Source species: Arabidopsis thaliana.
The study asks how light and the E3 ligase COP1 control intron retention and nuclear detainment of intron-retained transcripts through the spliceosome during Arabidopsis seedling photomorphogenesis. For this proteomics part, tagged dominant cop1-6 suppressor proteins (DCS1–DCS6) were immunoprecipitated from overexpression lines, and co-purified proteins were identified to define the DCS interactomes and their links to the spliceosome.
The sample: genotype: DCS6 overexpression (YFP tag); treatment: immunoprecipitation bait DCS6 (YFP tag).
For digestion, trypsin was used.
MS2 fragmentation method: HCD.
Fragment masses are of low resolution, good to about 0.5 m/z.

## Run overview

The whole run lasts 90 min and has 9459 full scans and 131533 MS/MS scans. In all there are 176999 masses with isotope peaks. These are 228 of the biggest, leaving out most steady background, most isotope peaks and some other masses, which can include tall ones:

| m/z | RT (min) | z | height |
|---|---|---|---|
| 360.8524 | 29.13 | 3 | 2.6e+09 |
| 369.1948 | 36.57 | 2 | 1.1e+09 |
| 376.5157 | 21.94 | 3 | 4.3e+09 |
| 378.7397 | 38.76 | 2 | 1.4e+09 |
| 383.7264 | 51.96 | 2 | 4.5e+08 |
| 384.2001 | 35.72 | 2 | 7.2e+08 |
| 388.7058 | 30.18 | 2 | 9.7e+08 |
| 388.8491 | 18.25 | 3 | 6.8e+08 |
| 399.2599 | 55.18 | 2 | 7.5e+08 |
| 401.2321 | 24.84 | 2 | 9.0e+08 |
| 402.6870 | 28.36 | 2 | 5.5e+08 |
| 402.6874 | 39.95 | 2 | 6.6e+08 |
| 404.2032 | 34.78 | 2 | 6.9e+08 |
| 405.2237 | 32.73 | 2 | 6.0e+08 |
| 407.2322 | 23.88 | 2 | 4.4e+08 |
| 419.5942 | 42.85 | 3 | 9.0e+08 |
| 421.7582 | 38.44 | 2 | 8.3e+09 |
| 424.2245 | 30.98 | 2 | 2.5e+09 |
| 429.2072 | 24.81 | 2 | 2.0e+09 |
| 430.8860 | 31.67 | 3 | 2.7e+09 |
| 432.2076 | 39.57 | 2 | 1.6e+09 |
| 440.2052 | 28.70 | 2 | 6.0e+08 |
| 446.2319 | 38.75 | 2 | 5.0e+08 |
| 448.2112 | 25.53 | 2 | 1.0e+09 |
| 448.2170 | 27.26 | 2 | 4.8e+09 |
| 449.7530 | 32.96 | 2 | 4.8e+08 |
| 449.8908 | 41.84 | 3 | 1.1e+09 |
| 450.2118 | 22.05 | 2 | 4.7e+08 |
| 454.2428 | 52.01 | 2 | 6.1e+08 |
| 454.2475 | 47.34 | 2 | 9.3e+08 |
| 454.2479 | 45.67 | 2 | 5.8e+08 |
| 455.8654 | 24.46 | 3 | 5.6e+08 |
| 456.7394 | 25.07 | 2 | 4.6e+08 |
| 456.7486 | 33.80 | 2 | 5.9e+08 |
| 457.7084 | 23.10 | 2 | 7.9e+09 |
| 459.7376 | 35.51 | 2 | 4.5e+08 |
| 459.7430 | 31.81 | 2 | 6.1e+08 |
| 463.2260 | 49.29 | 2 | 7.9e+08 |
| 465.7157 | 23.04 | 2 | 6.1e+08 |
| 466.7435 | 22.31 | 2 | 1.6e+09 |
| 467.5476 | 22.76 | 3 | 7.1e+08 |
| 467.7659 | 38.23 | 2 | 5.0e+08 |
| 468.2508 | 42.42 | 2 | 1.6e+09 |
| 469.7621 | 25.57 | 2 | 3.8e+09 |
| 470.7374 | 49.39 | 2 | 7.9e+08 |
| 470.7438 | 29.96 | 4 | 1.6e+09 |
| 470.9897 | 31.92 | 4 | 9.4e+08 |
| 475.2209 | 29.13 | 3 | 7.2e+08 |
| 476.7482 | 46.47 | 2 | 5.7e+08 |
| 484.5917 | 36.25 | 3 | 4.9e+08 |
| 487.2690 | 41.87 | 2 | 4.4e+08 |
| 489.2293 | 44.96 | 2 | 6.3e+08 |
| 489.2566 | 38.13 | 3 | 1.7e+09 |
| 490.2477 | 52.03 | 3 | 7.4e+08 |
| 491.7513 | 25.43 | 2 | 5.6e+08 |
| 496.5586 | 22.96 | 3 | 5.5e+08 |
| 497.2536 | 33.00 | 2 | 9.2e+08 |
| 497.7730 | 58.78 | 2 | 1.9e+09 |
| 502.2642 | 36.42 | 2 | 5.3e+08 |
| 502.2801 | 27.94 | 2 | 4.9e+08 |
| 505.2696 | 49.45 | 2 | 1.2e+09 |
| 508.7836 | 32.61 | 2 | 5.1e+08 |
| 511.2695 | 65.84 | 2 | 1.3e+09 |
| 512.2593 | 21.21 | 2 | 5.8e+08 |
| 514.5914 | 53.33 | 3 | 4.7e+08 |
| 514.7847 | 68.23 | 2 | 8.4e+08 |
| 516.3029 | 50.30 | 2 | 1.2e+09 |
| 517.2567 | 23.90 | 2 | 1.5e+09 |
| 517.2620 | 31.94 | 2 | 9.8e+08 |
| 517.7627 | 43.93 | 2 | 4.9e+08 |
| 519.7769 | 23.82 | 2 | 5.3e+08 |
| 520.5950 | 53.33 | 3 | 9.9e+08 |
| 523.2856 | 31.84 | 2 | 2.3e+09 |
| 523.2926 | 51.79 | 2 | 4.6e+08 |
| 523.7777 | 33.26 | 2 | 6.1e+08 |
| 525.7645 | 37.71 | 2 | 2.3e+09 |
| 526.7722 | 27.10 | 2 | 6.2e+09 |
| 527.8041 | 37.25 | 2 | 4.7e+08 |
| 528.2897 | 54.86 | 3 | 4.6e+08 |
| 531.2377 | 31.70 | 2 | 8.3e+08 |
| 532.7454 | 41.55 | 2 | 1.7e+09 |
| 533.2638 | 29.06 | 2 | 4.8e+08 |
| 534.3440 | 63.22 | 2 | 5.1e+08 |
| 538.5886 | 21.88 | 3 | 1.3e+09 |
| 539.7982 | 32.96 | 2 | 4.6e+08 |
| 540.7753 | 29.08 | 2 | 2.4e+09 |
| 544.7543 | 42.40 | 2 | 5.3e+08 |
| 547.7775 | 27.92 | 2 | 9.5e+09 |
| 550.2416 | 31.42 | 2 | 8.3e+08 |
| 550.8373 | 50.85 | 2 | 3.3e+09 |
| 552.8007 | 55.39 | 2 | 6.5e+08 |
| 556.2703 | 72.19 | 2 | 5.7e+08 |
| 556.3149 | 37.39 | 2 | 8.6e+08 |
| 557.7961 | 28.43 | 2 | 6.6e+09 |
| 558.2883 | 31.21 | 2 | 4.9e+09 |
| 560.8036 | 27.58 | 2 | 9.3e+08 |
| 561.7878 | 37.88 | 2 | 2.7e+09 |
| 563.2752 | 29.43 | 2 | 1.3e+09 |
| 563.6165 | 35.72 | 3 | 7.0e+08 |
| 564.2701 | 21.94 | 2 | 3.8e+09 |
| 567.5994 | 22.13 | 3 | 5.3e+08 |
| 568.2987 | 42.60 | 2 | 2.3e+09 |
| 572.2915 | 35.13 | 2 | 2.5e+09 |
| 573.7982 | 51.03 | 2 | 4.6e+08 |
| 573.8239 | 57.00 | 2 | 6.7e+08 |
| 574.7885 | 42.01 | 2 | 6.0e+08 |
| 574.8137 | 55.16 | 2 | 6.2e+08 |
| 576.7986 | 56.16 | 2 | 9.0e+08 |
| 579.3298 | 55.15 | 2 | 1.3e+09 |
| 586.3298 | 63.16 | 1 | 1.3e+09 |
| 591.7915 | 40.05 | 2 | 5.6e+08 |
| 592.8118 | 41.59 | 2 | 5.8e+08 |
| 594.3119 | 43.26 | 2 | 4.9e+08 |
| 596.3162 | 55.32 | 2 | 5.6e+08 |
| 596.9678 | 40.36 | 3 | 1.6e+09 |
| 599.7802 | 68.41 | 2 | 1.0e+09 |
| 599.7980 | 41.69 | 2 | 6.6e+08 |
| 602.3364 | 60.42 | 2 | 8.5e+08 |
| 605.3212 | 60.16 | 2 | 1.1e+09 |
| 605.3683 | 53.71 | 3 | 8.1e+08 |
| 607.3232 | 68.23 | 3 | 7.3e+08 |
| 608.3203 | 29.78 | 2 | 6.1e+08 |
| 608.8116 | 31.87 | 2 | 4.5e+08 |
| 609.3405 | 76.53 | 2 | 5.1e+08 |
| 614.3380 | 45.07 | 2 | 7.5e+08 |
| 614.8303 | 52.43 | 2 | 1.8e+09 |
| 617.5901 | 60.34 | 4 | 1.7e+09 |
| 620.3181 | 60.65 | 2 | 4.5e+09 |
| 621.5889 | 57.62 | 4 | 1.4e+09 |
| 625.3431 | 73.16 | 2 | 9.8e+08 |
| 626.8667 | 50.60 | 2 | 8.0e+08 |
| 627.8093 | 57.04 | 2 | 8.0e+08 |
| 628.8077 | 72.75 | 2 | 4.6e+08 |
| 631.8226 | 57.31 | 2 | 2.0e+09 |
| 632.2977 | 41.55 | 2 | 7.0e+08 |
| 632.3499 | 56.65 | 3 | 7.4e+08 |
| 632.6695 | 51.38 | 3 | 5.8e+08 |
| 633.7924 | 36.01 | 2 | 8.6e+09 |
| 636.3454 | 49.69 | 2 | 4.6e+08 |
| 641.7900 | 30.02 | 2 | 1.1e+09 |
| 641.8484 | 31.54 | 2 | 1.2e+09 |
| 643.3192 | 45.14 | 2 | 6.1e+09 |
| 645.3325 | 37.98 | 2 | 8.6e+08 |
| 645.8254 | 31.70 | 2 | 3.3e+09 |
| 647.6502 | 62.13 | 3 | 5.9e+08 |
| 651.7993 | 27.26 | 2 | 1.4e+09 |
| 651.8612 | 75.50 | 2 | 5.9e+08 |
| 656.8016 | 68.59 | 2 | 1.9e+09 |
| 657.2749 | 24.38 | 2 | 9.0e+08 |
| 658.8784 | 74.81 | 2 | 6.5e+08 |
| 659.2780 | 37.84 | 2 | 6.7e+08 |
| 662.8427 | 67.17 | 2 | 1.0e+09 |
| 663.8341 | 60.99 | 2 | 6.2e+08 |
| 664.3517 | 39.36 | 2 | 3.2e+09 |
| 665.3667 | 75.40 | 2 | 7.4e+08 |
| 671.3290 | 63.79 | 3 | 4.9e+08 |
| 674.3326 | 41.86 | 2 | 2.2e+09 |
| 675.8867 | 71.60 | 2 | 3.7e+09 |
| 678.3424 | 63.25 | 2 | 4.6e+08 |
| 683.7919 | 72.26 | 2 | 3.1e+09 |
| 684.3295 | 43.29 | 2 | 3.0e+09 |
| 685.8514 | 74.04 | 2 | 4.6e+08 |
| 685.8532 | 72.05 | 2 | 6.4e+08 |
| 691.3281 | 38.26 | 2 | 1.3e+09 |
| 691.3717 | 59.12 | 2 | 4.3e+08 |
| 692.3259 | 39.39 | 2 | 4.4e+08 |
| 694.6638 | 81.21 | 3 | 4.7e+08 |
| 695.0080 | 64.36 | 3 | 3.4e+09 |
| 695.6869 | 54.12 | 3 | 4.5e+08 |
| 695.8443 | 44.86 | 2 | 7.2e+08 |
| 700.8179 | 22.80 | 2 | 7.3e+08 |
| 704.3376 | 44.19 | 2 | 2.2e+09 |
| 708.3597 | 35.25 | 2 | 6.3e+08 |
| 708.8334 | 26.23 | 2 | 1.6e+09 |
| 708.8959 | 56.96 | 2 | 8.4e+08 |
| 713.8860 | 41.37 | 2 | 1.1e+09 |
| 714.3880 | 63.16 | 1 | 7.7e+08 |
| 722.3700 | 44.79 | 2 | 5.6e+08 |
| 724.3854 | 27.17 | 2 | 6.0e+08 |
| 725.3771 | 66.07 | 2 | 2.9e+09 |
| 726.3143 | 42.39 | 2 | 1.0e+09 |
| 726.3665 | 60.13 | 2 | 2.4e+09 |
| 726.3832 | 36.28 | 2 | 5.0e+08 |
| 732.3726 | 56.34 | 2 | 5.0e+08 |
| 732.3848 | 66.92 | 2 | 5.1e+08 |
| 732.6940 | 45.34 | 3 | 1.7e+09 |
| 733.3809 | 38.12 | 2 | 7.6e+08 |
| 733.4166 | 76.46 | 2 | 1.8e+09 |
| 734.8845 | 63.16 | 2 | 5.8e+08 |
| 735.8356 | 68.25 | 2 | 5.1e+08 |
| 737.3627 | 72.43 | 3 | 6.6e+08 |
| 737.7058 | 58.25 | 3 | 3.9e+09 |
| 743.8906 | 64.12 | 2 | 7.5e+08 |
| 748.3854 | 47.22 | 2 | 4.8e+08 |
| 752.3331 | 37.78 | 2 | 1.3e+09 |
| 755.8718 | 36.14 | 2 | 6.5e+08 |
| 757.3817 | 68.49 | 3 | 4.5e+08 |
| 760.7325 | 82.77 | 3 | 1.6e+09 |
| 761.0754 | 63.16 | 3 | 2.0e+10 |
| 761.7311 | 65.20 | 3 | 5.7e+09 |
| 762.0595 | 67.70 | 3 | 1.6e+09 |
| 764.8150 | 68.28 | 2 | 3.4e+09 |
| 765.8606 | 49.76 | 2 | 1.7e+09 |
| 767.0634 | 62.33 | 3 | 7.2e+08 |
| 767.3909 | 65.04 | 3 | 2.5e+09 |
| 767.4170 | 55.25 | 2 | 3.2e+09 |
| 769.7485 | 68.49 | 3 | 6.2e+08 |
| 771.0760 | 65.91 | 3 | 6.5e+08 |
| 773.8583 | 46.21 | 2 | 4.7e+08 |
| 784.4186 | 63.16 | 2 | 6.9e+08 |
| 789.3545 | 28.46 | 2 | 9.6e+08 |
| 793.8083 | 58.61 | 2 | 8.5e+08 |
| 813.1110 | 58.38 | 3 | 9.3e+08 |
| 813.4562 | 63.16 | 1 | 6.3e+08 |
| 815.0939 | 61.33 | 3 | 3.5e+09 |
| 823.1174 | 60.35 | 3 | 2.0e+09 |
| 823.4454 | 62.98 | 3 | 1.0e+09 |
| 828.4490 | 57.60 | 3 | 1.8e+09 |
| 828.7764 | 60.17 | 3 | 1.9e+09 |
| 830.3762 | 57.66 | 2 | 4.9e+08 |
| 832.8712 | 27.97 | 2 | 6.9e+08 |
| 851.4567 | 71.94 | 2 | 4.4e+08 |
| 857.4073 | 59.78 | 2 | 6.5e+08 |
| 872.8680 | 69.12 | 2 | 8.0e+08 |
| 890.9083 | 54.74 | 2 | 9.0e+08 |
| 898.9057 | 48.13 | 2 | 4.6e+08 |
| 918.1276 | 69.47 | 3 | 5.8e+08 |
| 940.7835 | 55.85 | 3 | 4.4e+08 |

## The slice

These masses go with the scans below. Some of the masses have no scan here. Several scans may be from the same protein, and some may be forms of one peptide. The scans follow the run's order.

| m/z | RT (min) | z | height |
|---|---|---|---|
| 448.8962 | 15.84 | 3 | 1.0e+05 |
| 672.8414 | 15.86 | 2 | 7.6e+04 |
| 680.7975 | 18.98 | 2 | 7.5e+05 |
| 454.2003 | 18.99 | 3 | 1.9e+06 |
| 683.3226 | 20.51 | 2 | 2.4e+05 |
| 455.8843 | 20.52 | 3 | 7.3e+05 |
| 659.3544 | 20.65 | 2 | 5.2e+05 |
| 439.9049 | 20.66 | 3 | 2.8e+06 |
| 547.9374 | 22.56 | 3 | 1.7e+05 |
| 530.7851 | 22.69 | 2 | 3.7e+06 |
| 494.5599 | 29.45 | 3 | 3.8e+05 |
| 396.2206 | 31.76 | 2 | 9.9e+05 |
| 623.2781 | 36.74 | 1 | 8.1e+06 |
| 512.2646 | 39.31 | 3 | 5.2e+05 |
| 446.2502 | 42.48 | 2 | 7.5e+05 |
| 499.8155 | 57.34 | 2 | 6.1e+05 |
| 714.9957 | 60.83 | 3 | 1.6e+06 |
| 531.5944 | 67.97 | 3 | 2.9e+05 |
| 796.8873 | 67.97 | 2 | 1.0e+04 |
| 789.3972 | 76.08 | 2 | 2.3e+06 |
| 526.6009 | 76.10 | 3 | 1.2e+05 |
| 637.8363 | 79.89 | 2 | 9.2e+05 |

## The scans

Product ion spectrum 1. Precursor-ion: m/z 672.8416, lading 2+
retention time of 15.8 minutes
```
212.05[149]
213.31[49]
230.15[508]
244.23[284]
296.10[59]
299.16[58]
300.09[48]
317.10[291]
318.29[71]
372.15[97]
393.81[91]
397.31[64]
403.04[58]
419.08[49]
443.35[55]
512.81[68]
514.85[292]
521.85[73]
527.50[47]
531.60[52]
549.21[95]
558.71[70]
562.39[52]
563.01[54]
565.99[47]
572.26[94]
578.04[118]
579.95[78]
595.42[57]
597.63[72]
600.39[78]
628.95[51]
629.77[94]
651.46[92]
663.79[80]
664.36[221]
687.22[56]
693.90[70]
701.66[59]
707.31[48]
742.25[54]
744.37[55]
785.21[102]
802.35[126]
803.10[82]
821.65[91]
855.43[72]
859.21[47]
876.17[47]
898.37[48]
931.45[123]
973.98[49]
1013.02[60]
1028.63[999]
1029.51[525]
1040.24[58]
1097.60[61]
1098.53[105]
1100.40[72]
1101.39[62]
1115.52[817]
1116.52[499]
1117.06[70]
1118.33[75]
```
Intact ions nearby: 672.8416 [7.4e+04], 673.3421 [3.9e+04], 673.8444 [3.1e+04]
Candidate: TKSPETSQNQPK - 99%
Source protein: Inorganic phosphate transporter 2-1, chloroplastic (PHT2-1, Q38954)
Assigned peaks: 212.05: b_2-H2O | 213.31: b_2-NH3 | 230.15: b_2 | 244.23: y_2 | 299.16: b_3-H2O | 317.10: b_3 | 372.15: y_3 | 397.31: b_4-NH3 | 514.85: y_9 2+ | 549.21: y_10-H2O 2+ | 663.79: p-H2O 2+ | 802.35: y_7 | 931.45: y_8 | 1028.63: y_9 | 1029.51: y_9 isotope | 1097.60: y_10-H2O | 1098.53: y_10-NH3 | 1115.52: y_10 | 1116.52: y_10 isotope

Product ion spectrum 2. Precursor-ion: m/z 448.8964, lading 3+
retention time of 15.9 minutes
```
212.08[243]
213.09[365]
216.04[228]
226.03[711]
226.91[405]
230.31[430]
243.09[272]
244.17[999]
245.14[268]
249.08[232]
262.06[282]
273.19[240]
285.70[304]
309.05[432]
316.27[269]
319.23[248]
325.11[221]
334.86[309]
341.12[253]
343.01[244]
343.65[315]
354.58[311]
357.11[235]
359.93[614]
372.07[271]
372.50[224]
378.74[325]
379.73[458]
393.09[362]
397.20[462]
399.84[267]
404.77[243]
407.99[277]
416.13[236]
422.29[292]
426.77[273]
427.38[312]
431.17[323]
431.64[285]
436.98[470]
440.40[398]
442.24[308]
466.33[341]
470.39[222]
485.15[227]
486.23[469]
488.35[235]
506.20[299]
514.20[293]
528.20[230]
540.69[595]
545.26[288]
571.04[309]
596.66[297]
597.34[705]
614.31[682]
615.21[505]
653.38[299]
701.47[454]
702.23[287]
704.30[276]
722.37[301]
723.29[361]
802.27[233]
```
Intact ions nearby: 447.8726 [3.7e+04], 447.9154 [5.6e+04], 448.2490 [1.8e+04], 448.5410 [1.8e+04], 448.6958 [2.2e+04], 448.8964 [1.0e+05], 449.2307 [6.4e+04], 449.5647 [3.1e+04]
Candidate: TKSPETSQNQPK - 99%
Source protein: Inorganic phosphate transporter 2-1, chloroplastic (PHT2-1, Q38954)
Assigned peaks: 244.17: y_2 | 466.33: y_8 2+ | 486.23: y_4 | 614.31: y_5 | 701.47: y_6

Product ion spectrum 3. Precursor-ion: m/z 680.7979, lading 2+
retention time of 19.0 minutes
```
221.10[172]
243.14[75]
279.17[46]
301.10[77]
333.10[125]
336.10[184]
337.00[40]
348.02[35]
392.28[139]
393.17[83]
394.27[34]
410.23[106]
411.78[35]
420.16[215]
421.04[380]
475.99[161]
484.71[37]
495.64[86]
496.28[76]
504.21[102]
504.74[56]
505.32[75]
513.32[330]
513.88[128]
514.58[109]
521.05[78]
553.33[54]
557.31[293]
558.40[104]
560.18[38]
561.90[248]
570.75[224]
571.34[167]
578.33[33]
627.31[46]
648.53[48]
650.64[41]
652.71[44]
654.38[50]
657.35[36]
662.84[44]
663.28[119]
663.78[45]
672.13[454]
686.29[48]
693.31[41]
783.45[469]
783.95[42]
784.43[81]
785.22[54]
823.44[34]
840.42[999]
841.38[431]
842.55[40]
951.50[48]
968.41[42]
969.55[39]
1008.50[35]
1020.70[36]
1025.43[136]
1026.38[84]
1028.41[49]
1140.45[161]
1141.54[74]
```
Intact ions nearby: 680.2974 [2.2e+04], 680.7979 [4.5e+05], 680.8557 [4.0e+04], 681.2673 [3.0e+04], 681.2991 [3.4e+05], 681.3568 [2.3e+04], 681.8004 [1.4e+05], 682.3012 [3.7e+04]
Candidate: GYDGQGPEHSSAR - 99%
Source protein: 2-oxoglutarate dehydrogenase, mitochondrial (At3g55410, F4IWV2)
Assigned peaks: 221.10: b_2 | 333.10: y_3 | 336.10: b_3 | 392.28: y_7 2+ | 393.17: b_4 | 420.16: y_4 | 421.04: y_8 2+ | 484.71: y_9 2+ | 504.21: b_5-NH3 | 513.32: y_10 2+ | 521.05: b_5 | 557.31: y_5 | 558.40: y_5 isotope | 560.18: b_6-H2O | 561.90: y_11-H2O 2+ | 570.75: y_11 2+ | 578.33: b_6 | 657.35: b_7-H2O | 672.13: p-H2O 2+ | 686.29: y_6 | 783.45: y_7 | 823.44: y_8-NH3 | 840.42: y_8 | 841.38: y_8 isotope | 951.50: y_9-NH3 | 968.41: y_9 | 1008.50: y_10-NH3 | 1025.43: y_10 | 1026.38: y_10 isotope | 1028.41: b_10 | 1140.45: y_11 | 1141.54: y_11 isotope

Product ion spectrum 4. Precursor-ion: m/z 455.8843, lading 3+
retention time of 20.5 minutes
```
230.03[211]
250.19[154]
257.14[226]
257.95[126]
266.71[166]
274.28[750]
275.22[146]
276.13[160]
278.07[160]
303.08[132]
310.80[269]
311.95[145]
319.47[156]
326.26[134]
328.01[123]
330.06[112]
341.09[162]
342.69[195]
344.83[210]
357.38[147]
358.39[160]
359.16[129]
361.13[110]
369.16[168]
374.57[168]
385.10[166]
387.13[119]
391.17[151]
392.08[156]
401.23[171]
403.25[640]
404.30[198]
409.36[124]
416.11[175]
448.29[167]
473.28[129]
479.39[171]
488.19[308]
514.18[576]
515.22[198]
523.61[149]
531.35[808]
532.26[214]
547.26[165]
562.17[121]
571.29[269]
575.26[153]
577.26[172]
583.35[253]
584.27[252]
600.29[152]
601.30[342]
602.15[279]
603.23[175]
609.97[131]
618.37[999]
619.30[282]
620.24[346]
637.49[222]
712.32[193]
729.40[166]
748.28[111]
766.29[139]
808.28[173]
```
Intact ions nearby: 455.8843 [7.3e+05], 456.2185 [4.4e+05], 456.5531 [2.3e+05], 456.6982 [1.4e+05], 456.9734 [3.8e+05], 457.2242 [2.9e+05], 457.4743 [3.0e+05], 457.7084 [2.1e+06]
Candidate: FKDNDQSQEVR - 99%
Source protein: CTF2B (AXX17_At2g25800, A0A178VVT9)
Assigned peaks: 274.28: y_2 | 276.13: b_2 | 310.80: b_5 2+ | 391.17: b_3 | 403.25: y_3 | 404.30: y_3 isotope | 488.19: y_8 2+ | 531.35: y_4 | 532.26: y_4 isotope | 609.97: y_10 2+ | 618.37: y_5 | 619.30: y_5 isotope | 620.24: b_5 | 748.28: b_6

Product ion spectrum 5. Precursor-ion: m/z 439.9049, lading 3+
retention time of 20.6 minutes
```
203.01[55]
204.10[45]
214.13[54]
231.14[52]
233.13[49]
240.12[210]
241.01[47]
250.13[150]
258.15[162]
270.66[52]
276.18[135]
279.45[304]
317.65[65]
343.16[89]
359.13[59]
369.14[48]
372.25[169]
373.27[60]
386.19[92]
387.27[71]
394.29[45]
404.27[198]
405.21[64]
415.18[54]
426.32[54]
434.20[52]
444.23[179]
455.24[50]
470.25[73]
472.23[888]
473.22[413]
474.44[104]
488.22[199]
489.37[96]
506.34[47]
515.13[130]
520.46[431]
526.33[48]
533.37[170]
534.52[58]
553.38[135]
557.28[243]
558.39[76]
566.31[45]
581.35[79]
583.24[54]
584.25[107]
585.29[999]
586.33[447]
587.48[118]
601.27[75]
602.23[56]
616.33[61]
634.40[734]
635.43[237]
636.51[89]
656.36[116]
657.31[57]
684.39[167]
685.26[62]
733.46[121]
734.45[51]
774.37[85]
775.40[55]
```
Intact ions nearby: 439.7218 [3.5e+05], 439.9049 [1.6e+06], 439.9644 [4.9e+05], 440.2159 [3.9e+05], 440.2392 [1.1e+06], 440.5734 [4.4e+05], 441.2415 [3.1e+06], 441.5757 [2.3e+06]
Candidate: GREELVTEKEK - 99%
Source protein: DNA repair ATPase-like protein (AXX17_At2g20070, A0A178W1Z0)
Assigned peaks: 214.13: b_2 | 258.15: y_2-H2O | 276.18: y_2 | 317.65: y_5 2+ | 343.16: b_3 | 404.27: y_3 | 405.21: y_3 isotope | 444.23: a_4 | 455.24: b_4-NH3 | 472.23: b_4 | 488.22: y_8 2+ | 533.37: y_4 | 534.52: y_4 isotope | 585.29: b_5 | 634.40: y_5 | 635.43: y_5 isotope | 684.39: b_6 | 685.26: b_6 isotope | 733.46: y_6 | 734.45: y_6 isotope

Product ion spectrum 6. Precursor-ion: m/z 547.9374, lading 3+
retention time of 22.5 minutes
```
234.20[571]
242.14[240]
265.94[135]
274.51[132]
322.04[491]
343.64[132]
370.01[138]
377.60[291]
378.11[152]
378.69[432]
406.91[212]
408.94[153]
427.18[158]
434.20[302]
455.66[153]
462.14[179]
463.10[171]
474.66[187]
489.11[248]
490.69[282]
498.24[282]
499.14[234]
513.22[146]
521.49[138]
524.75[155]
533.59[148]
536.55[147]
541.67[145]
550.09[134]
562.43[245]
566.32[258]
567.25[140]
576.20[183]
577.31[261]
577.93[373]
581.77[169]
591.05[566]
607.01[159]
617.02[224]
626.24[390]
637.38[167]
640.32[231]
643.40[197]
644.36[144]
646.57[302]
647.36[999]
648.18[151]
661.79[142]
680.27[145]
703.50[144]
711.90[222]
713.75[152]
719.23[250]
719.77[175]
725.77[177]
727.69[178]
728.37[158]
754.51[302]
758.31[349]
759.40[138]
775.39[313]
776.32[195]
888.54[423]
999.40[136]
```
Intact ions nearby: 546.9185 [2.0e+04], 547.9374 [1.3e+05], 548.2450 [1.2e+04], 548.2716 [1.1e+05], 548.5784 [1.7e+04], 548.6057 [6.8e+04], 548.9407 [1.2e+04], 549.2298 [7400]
Candidate: STYHHQLQANVESK - 99%
Source protein: DNA repair ATPase-like protein (AXX17_At2g20070, A0A178W1Z0)
Assigned peaks: 234.20: y_2 | 434.20: b_7 2+ | 462.14: y_4 | 498.24: b_8 2+ | 576.20: y_5 | 577.31: y_10 2+ | 591.05: b_10 2+ | 626.24: b_5 | 640.32: b_11 2+ | 647.36: y_6 | 648.18: y_6 isotope | 727.69: y_12 2+ | 775.39: y_7 | 776.32: y_7 isotope | 888.54: y_8

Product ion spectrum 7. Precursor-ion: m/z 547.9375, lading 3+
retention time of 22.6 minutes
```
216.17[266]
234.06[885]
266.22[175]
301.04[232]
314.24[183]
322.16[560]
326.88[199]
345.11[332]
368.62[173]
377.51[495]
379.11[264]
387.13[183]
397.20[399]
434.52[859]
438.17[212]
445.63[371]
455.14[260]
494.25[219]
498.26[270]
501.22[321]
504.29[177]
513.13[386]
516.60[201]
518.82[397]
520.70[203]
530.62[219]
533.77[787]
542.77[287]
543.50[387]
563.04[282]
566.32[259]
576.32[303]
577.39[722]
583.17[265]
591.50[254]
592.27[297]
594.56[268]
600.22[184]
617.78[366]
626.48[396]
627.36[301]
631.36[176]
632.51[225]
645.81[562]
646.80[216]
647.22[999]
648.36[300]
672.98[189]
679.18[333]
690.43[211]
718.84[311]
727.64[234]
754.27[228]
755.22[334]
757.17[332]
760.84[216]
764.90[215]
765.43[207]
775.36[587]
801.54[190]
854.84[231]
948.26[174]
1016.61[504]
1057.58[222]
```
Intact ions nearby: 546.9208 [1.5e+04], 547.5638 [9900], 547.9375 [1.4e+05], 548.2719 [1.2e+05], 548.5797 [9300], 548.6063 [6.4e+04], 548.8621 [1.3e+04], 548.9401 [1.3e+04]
Same precursor as scan 6 and at about the same time. The peaks in common include scan 6's b_7 2+, b_8 2+, y_2, y_5, y_6, y_7, y_10 2+ and y_12 2+.
Candidate: STYHHQLQANVESK - 99%
Source protein: DNA repair ATPase-like protein (AXX17_At2g20070, A0A178W1Z0)
Assigned peaks: 216.17: y_2-H2O | 234.06: y_2 | 434.52: b_7 2+ | 498.26: b_8 2+ | 533.77: b_9 2+ | 576.32: y_5 | 577.39: y_10 2+ | 631.36: b_11-H2O 2+ | 645.81: y_11 2+ | 647.22: y_6 | 648.36: y_6 isotope | 727.64: y_12 2+ | 754.27: b_6 | 775.36: y_7 | 1016.61: y_9

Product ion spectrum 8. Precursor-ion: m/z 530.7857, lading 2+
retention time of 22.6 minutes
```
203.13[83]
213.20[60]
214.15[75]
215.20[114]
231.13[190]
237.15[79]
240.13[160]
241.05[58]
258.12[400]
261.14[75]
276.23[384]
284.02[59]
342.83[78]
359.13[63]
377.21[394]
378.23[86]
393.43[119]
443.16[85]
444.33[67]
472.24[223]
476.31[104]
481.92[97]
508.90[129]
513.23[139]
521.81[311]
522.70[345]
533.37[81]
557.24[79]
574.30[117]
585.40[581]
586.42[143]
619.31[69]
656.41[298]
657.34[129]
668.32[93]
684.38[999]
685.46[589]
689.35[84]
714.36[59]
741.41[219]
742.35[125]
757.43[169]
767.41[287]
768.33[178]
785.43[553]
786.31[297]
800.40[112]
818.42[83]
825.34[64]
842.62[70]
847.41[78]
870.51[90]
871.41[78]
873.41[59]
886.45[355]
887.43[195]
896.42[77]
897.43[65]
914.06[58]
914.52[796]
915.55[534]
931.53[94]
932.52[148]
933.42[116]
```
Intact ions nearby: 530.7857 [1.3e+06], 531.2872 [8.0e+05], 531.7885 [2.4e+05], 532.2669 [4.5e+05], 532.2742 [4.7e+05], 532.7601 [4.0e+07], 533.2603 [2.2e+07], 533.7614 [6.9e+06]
Against scan 5, the neutral mass is about 257.14 Da lighter. The peaks in common include that scan's b_2, b_4, b_5, b_6 and y_2. Shifted by that mass: scan 5's y_5 to 377.21 (y_3 here), y_6 to 476.31 (y_4 here).
Candidate: GREELVTEK - 99%
Source protein: DNA repair ATPase-like protein (AXX17_At2g20070, A0A178W1Z0)
Assigned peaks: 214.15: b_2 | 258.12: y_2-H2O | 276.23: y_2 | 359.13: y_3-H2O | 377.21: y_3 | 378.23: y_3 isotope | 472.24: b_4 | 476.31: y_4 | 521.81: p-H2O 2+ | 557.24: a_5 | 585.40: b_5 | 586.42: b_5 isotope | 656.41: a_6 | 684.38: b_6 | 685.46: b_6 isotope | 757.43: a_7 | 767.41: b_7-H2O | 768.33: b_7-H2O isotope | 785.43: b_7 | 786.31: b_7 isotope | 847.41: y_7 | 896.42: b_8-H2O | 914.52: b_8 | 915.55: b_8 isotope

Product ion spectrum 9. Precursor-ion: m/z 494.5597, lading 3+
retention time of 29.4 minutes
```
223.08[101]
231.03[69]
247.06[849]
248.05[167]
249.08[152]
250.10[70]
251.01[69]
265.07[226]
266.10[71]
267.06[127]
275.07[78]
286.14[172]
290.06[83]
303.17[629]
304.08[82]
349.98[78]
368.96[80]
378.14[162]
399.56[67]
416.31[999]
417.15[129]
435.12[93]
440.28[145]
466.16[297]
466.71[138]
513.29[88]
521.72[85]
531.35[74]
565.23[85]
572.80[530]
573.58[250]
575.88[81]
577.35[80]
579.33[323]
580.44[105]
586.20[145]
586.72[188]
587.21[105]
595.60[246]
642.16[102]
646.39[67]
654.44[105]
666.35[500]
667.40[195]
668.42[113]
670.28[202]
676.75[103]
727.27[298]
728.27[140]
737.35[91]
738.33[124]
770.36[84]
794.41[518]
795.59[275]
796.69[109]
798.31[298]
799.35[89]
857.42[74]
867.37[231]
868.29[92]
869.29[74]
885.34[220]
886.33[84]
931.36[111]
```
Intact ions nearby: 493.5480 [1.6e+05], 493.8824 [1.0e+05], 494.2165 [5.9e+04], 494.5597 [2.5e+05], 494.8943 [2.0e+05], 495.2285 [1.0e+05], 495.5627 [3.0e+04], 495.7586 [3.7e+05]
Candidate: EYEEHGASYIQR - 99%
Source protein: Actin-related protein 4 (ARP4, Q84M92)
Assigned peaks: 265.07: a_2 | 275.07: b_2-H2O | 286.14: y_2-NH3 | 303.17: y_2 | 399.56: b_7-H2O 2+ | 416.31: y_3 | 417.15: y_3 isotope | 466.16: y_8 2+ | 579.33: y_4 | 580.44: y_4 isotope | 595.60: y_10 2+ | 654.44: b_11 2+ | 666.35: y_5 | 667.40: y_5 isotope | 670.28: b_5-H2O | 676.75: y_11 2+ | 727.27: b_6-H2O | 728.27: b_6-H2O isotope | 737.35: y_6 | 794.41: y_7 | 795.59: y_7 isotope | 798.31: b_7-H2O | 799.35: b_7-H2O isotope | 885.34: b_8-H2O | 886.33: b_8-H2O isotope

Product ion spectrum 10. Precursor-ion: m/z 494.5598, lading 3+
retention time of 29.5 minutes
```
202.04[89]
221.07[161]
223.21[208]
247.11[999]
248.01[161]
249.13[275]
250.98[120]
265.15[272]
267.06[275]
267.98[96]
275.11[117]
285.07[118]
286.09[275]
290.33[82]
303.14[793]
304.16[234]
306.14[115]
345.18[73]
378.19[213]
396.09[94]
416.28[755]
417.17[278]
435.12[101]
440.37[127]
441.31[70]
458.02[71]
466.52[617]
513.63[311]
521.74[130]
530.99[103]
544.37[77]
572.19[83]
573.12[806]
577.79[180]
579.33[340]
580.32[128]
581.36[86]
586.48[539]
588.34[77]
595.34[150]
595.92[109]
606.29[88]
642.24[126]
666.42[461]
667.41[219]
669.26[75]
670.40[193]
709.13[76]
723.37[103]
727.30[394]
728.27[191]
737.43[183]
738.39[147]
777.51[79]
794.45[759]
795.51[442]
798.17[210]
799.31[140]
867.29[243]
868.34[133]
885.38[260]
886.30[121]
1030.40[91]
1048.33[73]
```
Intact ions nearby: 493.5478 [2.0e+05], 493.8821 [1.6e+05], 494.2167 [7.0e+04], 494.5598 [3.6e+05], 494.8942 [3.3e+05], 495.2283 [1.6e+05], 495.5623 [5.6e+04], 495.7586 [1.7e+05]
The same precursor as scan 9 and at about the same time. Shared peaks include scan 9's y_2, y_3, y_4, y_5, y_6, y_7, y_8 2+ and y_10 2+.
Candidate: EYEEHGASYIQR - 99%
Source protein: Actin-related protein 4 (ARP4, Q84M92)
Assigned peaks: 265.15: a_2 | 275.11: b_2-H2O | 290.33: y_4 2+ | 303.14: y_2 | 416.28: y_3 | 417.17: y_3 isotope | 466.52: y_8 2+ | 530.99: y_9 2+ | 579.33: y_4 | 580.32: y_4 isotope | 586.48: y_10-H2O 2+ | 595.34: y_10 2+ | 666.42: y_5 | 667.41: y_5 isotope | 727.30: b_6-H2O | 728.27: b_6-H2O isotope | 737.43: y_6 | 777.51: y_7-NH3 | 794.45: y_7 | 795.51: y_7 isotope | 885.38: b_8-H2O | 886.30: b_8-H2O isotope | 1048.33: b_9-H2O

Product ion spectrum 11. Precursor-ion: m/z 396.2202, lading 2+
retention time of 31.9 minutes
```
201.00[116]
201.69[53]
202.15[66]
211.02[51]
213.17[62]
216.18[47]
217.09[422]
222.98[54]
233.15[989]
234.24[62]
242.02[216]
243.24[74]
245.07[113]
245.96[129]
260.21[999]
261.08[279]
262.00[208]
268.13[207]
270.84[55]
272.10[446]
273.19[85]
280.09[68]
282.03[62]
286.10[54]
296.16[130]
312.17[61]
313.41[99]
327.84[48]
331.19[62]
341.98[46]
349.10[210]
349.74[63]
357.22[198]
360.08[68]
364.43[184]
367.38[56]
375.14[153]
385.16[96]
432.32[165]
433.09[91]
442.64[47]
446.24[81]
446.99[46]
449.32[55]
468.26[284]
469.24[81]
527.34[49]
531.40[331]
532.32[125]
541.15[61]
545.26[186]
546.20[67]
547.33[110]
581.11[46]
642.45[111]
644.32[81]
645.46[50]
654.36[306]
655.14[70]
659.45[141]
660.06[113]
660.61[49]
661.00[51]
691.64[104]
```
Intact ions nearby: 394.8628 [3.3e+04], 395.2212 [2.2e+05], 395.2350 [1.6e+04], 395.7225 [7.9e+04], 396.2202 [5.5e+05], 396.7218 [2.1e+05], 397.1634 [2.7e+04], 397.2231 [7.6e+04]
Candidate: M[+15.9949]IVGDIK - 98%
Source protein: Actin-related protein 4 (ARP4, Q84M92)
Assigned peaks: 217.09: y_4 2+ | 233.15: a_2 | 260.21: y_2 | 357.22: y_3-H2O | 375.14: y_3 | 432.32: y_4 | 531.40: y_5 | 644.32: y_6

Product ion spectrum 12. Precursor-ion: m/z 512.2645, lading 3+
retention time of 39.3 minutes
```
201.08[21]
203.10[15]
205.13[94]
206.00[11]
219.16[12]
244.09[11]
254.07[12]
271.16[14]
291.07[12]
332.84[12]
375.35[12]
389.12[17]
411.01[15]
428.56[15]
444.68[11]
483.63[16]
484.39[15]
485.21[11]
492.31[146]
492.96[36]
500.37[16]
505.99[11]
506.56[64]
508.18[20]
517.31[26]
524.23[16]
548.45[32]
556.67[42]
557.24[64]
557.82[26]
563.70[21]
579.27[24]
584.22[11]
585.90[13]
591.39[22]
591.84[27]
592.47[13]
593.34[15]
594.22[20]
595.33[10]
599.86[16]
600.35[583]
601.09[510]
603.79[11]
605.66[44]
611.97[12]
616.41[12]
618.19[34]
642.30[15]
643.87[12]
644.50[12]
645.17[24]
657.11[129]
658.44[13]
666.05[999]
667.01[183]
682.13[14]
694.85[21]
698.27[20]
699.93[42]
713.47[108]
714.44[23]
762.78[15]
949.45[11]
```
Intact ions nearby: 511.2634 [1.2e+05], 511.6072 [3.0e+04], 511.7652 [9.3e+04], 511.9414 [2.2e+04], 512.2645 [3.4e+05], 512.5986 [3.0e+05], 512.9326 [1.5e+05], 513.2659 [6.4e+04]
Candidate: GFMSENRPVQTLR - 99%
Source protein: 2-oxoglutarate dehydrogenase, mitochondrial (At3g55410, F4IWV2)
Assigned peaks: 205.13: b_2 | 492.31: y_8 2+ | 506.56: p-H2O 3+ | 517.31: y_4 | 591.39: y_10-H2O 2+ | 600.35: y_10 2+ | 657.11: y_11-H2O 2+ | 666.05: y_11 2+ | 713.47: y_6 | 714.44: y_6 isotope

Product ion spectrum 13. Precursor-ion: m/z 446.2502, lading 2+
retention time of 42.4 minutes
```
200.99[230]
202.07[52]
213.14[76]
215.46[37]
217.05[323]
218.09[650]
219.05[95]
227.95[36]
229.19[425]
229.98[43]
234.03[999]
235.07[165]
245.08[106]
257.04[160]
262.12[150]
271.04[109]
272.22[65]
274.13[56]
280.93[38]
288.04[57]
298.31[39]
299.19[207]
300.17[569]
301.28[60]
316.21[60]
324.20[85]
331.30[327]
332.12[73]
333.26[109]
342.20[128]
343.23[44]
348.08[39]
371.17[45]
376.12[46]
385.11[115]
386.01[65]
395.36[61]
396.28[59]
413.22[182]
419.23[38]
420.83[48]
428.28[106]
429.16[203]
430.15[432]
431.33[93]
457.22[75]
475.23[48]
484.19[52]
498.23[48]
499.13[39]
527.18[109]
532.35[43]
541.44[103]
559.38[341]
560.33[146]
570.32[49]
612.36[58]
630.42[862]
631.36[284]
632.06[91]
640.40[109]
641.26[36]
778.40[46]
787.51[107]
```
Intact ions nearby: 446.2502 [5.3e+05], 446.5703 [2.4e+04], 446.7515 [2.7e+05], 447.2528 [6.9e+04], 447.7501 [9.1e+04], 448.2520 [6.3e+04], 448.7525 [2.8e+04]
Candidate: NFAEVIAK - 98%
Source protein: Protein root UVB sensitive 1, chloroplastic (RUS1, Q7X6P3)
Assigned peaks: 218.09: y_2 | 234.03: a_2 | 245.08: b_2-NH3 | 262.12: b_2 | 316.21: b_3-NH3 | 331.30: y_3 | 333.26: b_3 | 430.15: y_4 | 431.33: y_4 isotope | 559.38: y_5 | 560.33: y_5 isotope | 612.36: y_6-H2O | 630.42: y_6 | 631.36: y_6 isotope

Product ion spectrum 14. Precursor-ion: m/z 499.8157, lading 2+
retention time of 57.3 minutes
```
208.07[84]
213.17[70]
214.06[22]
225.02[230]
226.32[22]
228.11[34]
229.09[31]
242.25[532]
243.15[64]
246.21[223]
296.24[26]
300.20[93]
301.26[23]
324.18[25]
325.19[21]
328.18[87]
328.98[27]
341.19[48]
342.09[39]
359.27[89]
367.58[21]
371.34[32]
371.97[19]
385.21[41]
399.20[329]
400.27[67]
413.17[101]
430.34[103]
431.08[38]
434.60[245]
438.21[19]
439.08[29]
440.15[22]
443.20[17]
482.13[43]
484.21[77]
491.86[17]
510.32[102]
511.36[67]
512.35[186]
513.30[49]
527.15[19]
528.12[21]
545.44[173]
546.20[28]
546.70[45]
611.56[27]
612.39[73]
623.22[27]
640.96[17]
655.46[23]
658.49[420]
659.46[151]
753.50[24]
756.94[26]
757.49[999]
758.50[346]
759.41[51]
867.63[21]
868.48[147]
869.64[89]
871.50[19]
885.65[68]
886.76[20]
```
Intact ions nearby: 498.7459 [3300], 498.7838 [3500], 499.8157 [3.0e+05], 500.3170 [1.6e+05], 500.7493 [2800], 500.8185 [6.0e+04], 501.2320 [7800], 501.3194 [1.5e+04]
Candidate: LQVIDAIVK - 99%
Source protein: NADH-cytochrome b5 reductase-like protein (CBR2, P83291)
Assigned peaks: 242.25: b_2 | 246.21: y_2 | 324.18: b_3-NH3 | 341.19: b_3 | 359.27: y_3 | 430.34: y_4 | 545.44: y_5 | 612.39: a_6 | 658.49: y_6 | 659.46: y_6 isotope | 753.50: b_7 | 757.49: y_7 | 758.50: y_7 isotope | 867.63: y_8-H2O | 868.48: y_8-NH3 | 869.64: y_8-NH3 isotope | 885.65: y_8 | 886.76: y_8 isotope

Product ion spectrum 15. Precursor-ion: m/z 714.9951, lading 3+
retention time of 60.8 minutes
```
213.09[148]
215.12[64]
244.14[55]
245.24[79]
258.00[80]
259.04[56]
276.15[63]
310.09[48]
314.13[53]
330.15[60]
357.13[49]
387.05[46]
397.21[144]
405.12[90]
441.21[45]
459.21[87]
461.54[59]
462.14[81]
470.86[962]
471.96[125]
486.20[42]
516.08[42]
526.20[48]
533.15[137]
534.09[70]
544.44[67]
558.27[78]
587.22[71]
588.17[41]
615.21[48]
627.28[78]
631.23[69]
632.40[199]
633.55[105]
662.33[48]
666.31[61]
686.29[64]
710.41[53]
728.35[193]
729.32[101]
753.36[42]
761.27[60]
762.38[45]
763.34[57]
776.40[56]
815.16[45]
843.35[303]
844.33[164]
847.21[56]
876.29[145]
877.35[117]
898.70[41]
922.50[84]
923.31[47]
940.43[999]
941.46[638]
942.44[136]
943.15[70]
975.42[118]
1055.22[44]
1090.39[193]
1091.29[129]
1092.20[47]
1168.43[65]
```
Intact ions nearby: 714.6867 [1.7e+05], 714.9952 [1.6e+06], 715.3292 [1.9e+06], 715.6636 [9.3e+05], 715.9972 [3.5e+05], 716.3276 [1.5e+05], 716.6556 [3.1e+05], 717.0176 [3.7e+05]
Candidate: AGEFQVEDVDIPDTTESYK - 99%
Source protein: Actin-related protein 4 (ARP4, Q84M92)
Assigned peaks: 258.00: b_3 | 310.09: y_2 | 314.13: y_5 2+ | 387.05: b_4-H2O | 397.21: y_3 | 405.12: b_4 | 470.86: y_8 2+ | 526.20: y_4 | 533.15: b_5 | 615.21: b_6-NH3 | 627.28: y_5 | 632.40: b_6 | 633.55: b_6 isotope | 710.41: y_6-H2O | 728.35: y_6 | 729.32: y_6 isotope | 761.27: b_7 | 843.35: y_7 | 844.33: y_7 isotope | 876.29: b_8 | 940.43: y_8 | 941.46: y_8 isotope | 975.42: b_9 | 1090.39: b_10 | 1091.29: b_10 isotope | 1168.43: y_10

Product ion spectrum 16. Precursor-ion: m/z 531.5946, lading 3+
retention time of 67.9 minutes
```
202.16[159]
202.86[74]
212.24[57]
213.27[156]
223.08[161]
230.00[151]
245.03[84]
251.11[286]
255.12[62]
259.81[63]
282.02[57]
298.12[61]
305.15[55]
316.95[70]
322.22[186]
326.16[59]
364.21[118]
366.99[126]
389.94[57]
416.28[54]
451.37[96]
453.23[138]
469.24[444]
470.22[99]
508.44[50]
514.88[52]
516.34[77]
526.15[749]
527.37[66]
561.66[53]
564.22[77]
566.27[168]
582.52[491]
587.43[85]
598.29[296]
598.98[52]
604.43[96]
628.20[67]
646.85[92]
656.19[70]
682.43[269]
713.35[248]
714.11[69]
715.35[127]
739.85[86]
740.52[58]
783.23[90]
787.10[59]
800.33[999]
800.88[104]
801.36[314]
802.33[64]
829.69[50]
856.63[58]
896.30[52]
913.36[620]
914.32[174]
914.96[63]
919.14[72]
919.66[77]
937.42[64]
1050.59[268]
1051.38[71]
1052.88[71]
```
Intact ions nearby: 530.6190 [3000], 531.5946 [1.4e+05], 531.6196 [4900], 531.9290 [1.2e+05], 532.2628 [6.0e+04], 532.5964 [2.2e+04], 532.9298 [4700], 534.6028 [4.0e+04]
Candidate: NDSLLHISDEFFR - 99%
Source protein: Disease resistance protein SUMM2 (SUMM2, P60838)
Assigned peaks: 202.16: a_2 | 230.00: b_2 | 305.15: y_2-NH3 | 316.95: b_3 | 322.22: y_2 | 469.24: y_3 | 470.22: y_3 isotope | 582.52: y_9 2+ | 598.29: y_4 | 682.43: y_11 2+ | 713.35: y_5 | 739.85: y_12 2+ | 800.33: y_6 | 913.36: y_7 | 914.32: y_7 isotope | 1050.59: y_8

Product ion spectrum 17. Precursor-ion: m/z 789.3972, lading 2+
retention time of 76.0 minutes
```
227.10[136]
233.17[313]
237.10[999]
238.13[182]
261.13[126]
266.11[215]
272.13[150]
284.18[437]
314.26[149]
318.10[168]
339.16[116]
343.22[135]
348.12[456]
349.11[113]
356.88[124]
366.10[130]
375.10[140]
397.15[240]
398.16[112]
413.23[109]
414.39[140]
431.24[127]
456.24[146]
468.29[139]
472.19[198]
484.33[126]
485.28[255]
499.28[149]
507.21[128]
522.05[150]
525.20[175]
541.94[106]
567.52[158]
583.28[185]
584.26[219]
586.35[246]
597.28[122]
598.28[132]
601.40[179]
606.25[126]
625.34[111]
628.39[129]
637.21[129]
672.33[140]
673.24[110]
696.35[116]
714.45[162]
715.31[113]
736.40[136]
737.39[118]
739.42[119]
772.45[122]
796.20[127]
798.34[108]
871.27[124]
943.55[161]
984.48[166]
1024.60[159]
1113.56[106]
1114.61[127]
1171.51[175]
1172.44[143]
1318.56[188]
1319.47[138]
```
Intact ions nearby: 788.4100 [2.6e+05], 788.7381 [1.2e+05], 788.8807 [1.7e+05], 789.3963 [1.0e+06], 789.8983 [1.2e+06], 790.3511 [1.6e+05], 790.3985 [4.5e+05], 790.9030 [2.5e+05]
Candidate: AVFPSVIGAVDGVEAM[+15.9949] - 99%
Source protein: Actin-related protein 4 (ARP4, Q84M92)
Assigned peaks: 237.10: y_2 | 318.10: b_3 | 348.12: y_3-H2O | 366.10: y_3 | 397.15: b_4-H2O | 484.33: b_5-H2O | 522.05: y_5 | 583.28: b_6-H2O | 601.40: b_6 | 637.21: y_6 | 696.35: b_7-H2O | 714.45: b_7 | 736.40: y_7 | 1113.56: b_12

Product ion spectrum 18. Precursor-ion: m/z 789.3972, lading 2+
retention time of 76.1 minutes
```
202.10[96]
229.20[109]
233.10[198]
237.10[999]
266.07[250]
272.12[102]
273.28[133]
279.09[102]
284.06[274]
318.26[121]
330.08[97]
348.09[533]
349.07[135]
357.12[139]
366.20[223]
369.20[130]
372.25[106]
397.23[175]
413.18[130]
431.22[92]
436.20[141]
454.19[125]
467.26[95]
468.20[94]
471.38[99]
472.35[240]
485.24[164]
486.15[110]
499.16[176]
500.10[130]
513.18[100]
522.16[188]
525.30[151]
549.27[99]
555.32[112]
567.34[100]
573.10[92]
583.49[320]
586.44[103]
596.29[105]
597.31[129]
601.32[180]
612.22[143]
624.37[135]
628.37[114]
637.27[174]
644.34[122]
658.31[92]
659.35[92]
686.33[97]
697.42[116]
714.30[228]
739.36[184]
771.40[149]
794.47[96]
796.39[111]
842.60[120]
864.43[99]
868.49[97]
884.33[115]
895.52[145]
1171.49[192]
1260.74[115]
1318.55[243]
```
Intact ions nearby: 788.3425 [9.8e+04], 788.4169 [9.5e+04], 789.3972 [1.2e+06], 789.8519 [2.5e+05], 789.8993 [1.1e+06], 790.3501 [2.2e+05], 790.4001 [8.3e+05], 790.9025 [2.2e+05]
The same precursor as scan 17 and at about the same time. Shared peaks include that scan's b_3, b_6, b_7, y_2, y_3, y_5 and y_6.
Candidate: AVFPSVIGAVDGVEAM[+15.9949] - 99%
Source protein: Actin-related protein 4 (ARP4, Q84M92)
Assigned peaks: 237.10: y_2 | 318.26: b_3 | 348.09: y_3-H2O | 366.20: y_3 | 397.23: b_4-H2O | 522.16: y_5 | 583.49: b_6-H2O | 601.32: b_6 | 637.27: y_6 | 686.33: a_7 | 714.30: b_7 | 771.40: b_8 | 842.60: b_9 | 864.43: y_9 | 1260.74: y_13

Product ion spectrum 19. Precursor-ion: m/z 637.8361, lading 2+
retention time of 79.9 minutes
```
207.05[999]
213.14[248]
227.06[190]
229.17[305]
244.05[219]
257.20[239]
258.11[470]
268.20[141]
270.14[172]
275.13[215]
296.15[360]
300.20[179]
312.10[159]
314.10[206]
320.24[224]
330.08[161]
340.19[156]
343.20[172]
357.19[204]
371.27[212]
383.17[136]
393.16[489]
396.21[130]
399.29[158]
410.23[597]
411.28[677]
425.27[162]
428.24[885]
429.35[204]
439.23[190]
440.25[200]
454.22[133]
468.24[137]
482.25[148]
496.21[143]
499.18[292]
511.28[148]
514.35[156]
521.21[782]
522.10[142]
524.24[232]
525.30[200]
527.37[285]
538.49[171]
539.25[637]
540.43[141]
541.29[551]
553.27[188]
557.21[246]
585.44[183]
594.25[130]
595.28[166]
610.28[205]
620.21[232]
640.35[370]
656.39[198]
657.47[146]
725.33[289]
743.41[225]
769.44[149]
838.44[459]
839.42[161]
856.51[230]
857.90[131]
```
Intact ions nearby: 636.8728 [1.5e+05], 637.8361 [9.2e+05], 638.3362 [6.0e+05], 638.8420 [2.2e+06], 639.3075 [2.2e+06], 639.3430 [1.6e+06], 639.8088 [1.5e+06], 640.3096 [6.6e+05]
Candidate: AADLGVESIVIGM - 99%
Source protein: 2-oxoglutarate dehydrogenase, mitochondrial (At3g55410, F4IWV2)
Assigned peaks: 207.05: y_2 | 258.11: b_3 | 320.24: y_3 | 343.20: a_4 | 371.27: b_4 | 410.23: b_5-H2O | 428.24: b_5 | 429.35: b_5 isotope | 514.35: y_5-H2O | 527.37: b_6 | 656.39: b_7 | 743.41: b_8 | 838.44: b_9-H2O | 839.42: b_9-H2O isotope | 856.51: b_9

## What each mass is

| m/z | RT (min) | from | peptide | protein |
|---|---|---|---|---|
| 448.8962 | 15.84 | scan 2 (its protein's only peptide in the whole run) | TKSPETSQNQPK | PHT2-1 (rests on one peptide) |
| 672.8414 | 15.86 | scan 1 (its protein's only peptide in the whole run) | TKSPETSQNQPK | PHT2-1 (rests on one peptide) |
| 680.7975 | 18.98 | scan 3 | GYDGQGPEHSSAR | 2-oxoglutarate dehydrogenase, mitochondrial (F4IWV2) |
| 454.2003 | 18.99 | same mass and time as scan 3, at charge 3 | GYDGQGPEHSSAR | 2-oxoglutarate dehydrogenase, mitochondrial (F4IWV2) |
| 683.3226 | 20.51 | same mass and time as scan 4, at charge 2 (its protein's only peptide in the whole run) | FKDNDQSQEVR | CTF2B (A0A178VVT9) (rests on one peptide) |
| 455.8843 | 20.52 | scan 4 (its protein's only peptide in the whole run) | FKDNDQSQEVR | CTF2B (A0A178VVT9) (rests on one peptide) |
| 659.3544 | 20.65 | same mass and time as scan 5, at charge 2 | GREELVTEKEK | DNA repair ATPase-like protein (A0A178W1Z0) |
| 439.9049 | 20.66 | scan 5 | GREELVTEKEK | DNA repair ATPase-like protein (A0A178W1Z0) |
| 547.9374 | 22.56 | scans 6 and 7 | STYHHQLQANVESK | DNA repair ATPase-like protein (A0A178W1Z0) |
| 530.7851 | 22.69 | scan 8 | GREELVTEK | DNA repair ATPase-like protein (A0A178W1Z0) |
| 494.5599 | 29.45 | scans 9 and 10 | EYEEHGASYIQR | ARP4 |
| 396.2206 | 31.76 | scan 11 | M[+15.9949]IVGDIK | ARP4 |
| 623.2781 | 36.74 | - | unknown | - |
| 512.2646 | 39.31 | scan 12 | GFMSENRPVQTLR | 2-oxoglutarate dehydrogenase, mitochondrial (F4IWV2) |
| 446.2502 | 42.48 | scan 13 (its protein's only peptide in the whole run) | NFAEVIAK | RUS1 (rests on one peptide) |
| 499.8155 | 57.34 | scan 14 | LQVIDAIVK | CBR2 |
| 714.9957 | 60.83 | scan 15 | AGEFQVEDVDIPDTTESYK | ARP4 |
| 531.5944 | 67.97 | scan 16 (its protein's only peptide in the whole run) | NDSLLHISDEFFR | SUMM2 (rests on one peptide) |
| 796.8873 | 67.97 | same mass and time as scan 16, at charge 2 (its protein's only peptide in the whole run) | NDSLLHISDEFFR | SUMM2 (rests on one peptide) |
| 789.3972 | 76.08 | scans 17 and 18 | AVFPSVIGAVDGVEAM[+15.9949] | ARP4 |
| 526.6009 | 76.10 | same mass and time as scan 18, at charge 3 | AVFPSVIGAVDGVEAM[+15.9949] | ARP4 |
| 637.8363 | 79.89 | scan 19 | AADLGVESIVIGM | 2-oxoglutarate dehydrogenase, mitochondrial (F4IWV2) |

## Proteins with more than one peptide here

- Scans 3, 12 and 19: 3 peptides of 2-oxoglutarate dehydrogenase, mitochondrial (At3g55410, F4IWV2). These scans cover residues 177-189, 282-294 and 767-779 of its 1017 residues.
- Scans 5, 6, 7 and 8: 3 peptides of DNA repair ATPase-like protein (AXX17_At2g20070, A0A178W1Z0). These scans cover residues 69-79 and 362-375 of its 440 residues.
- Scans 9, 10, 11, 15, 17 and 18: 4 peptides of Actin-related protein 4 (ARP4, Q84M92). These scans cover residues 31-46, 237-255, 261-267 and 427-438 of its 441 residues.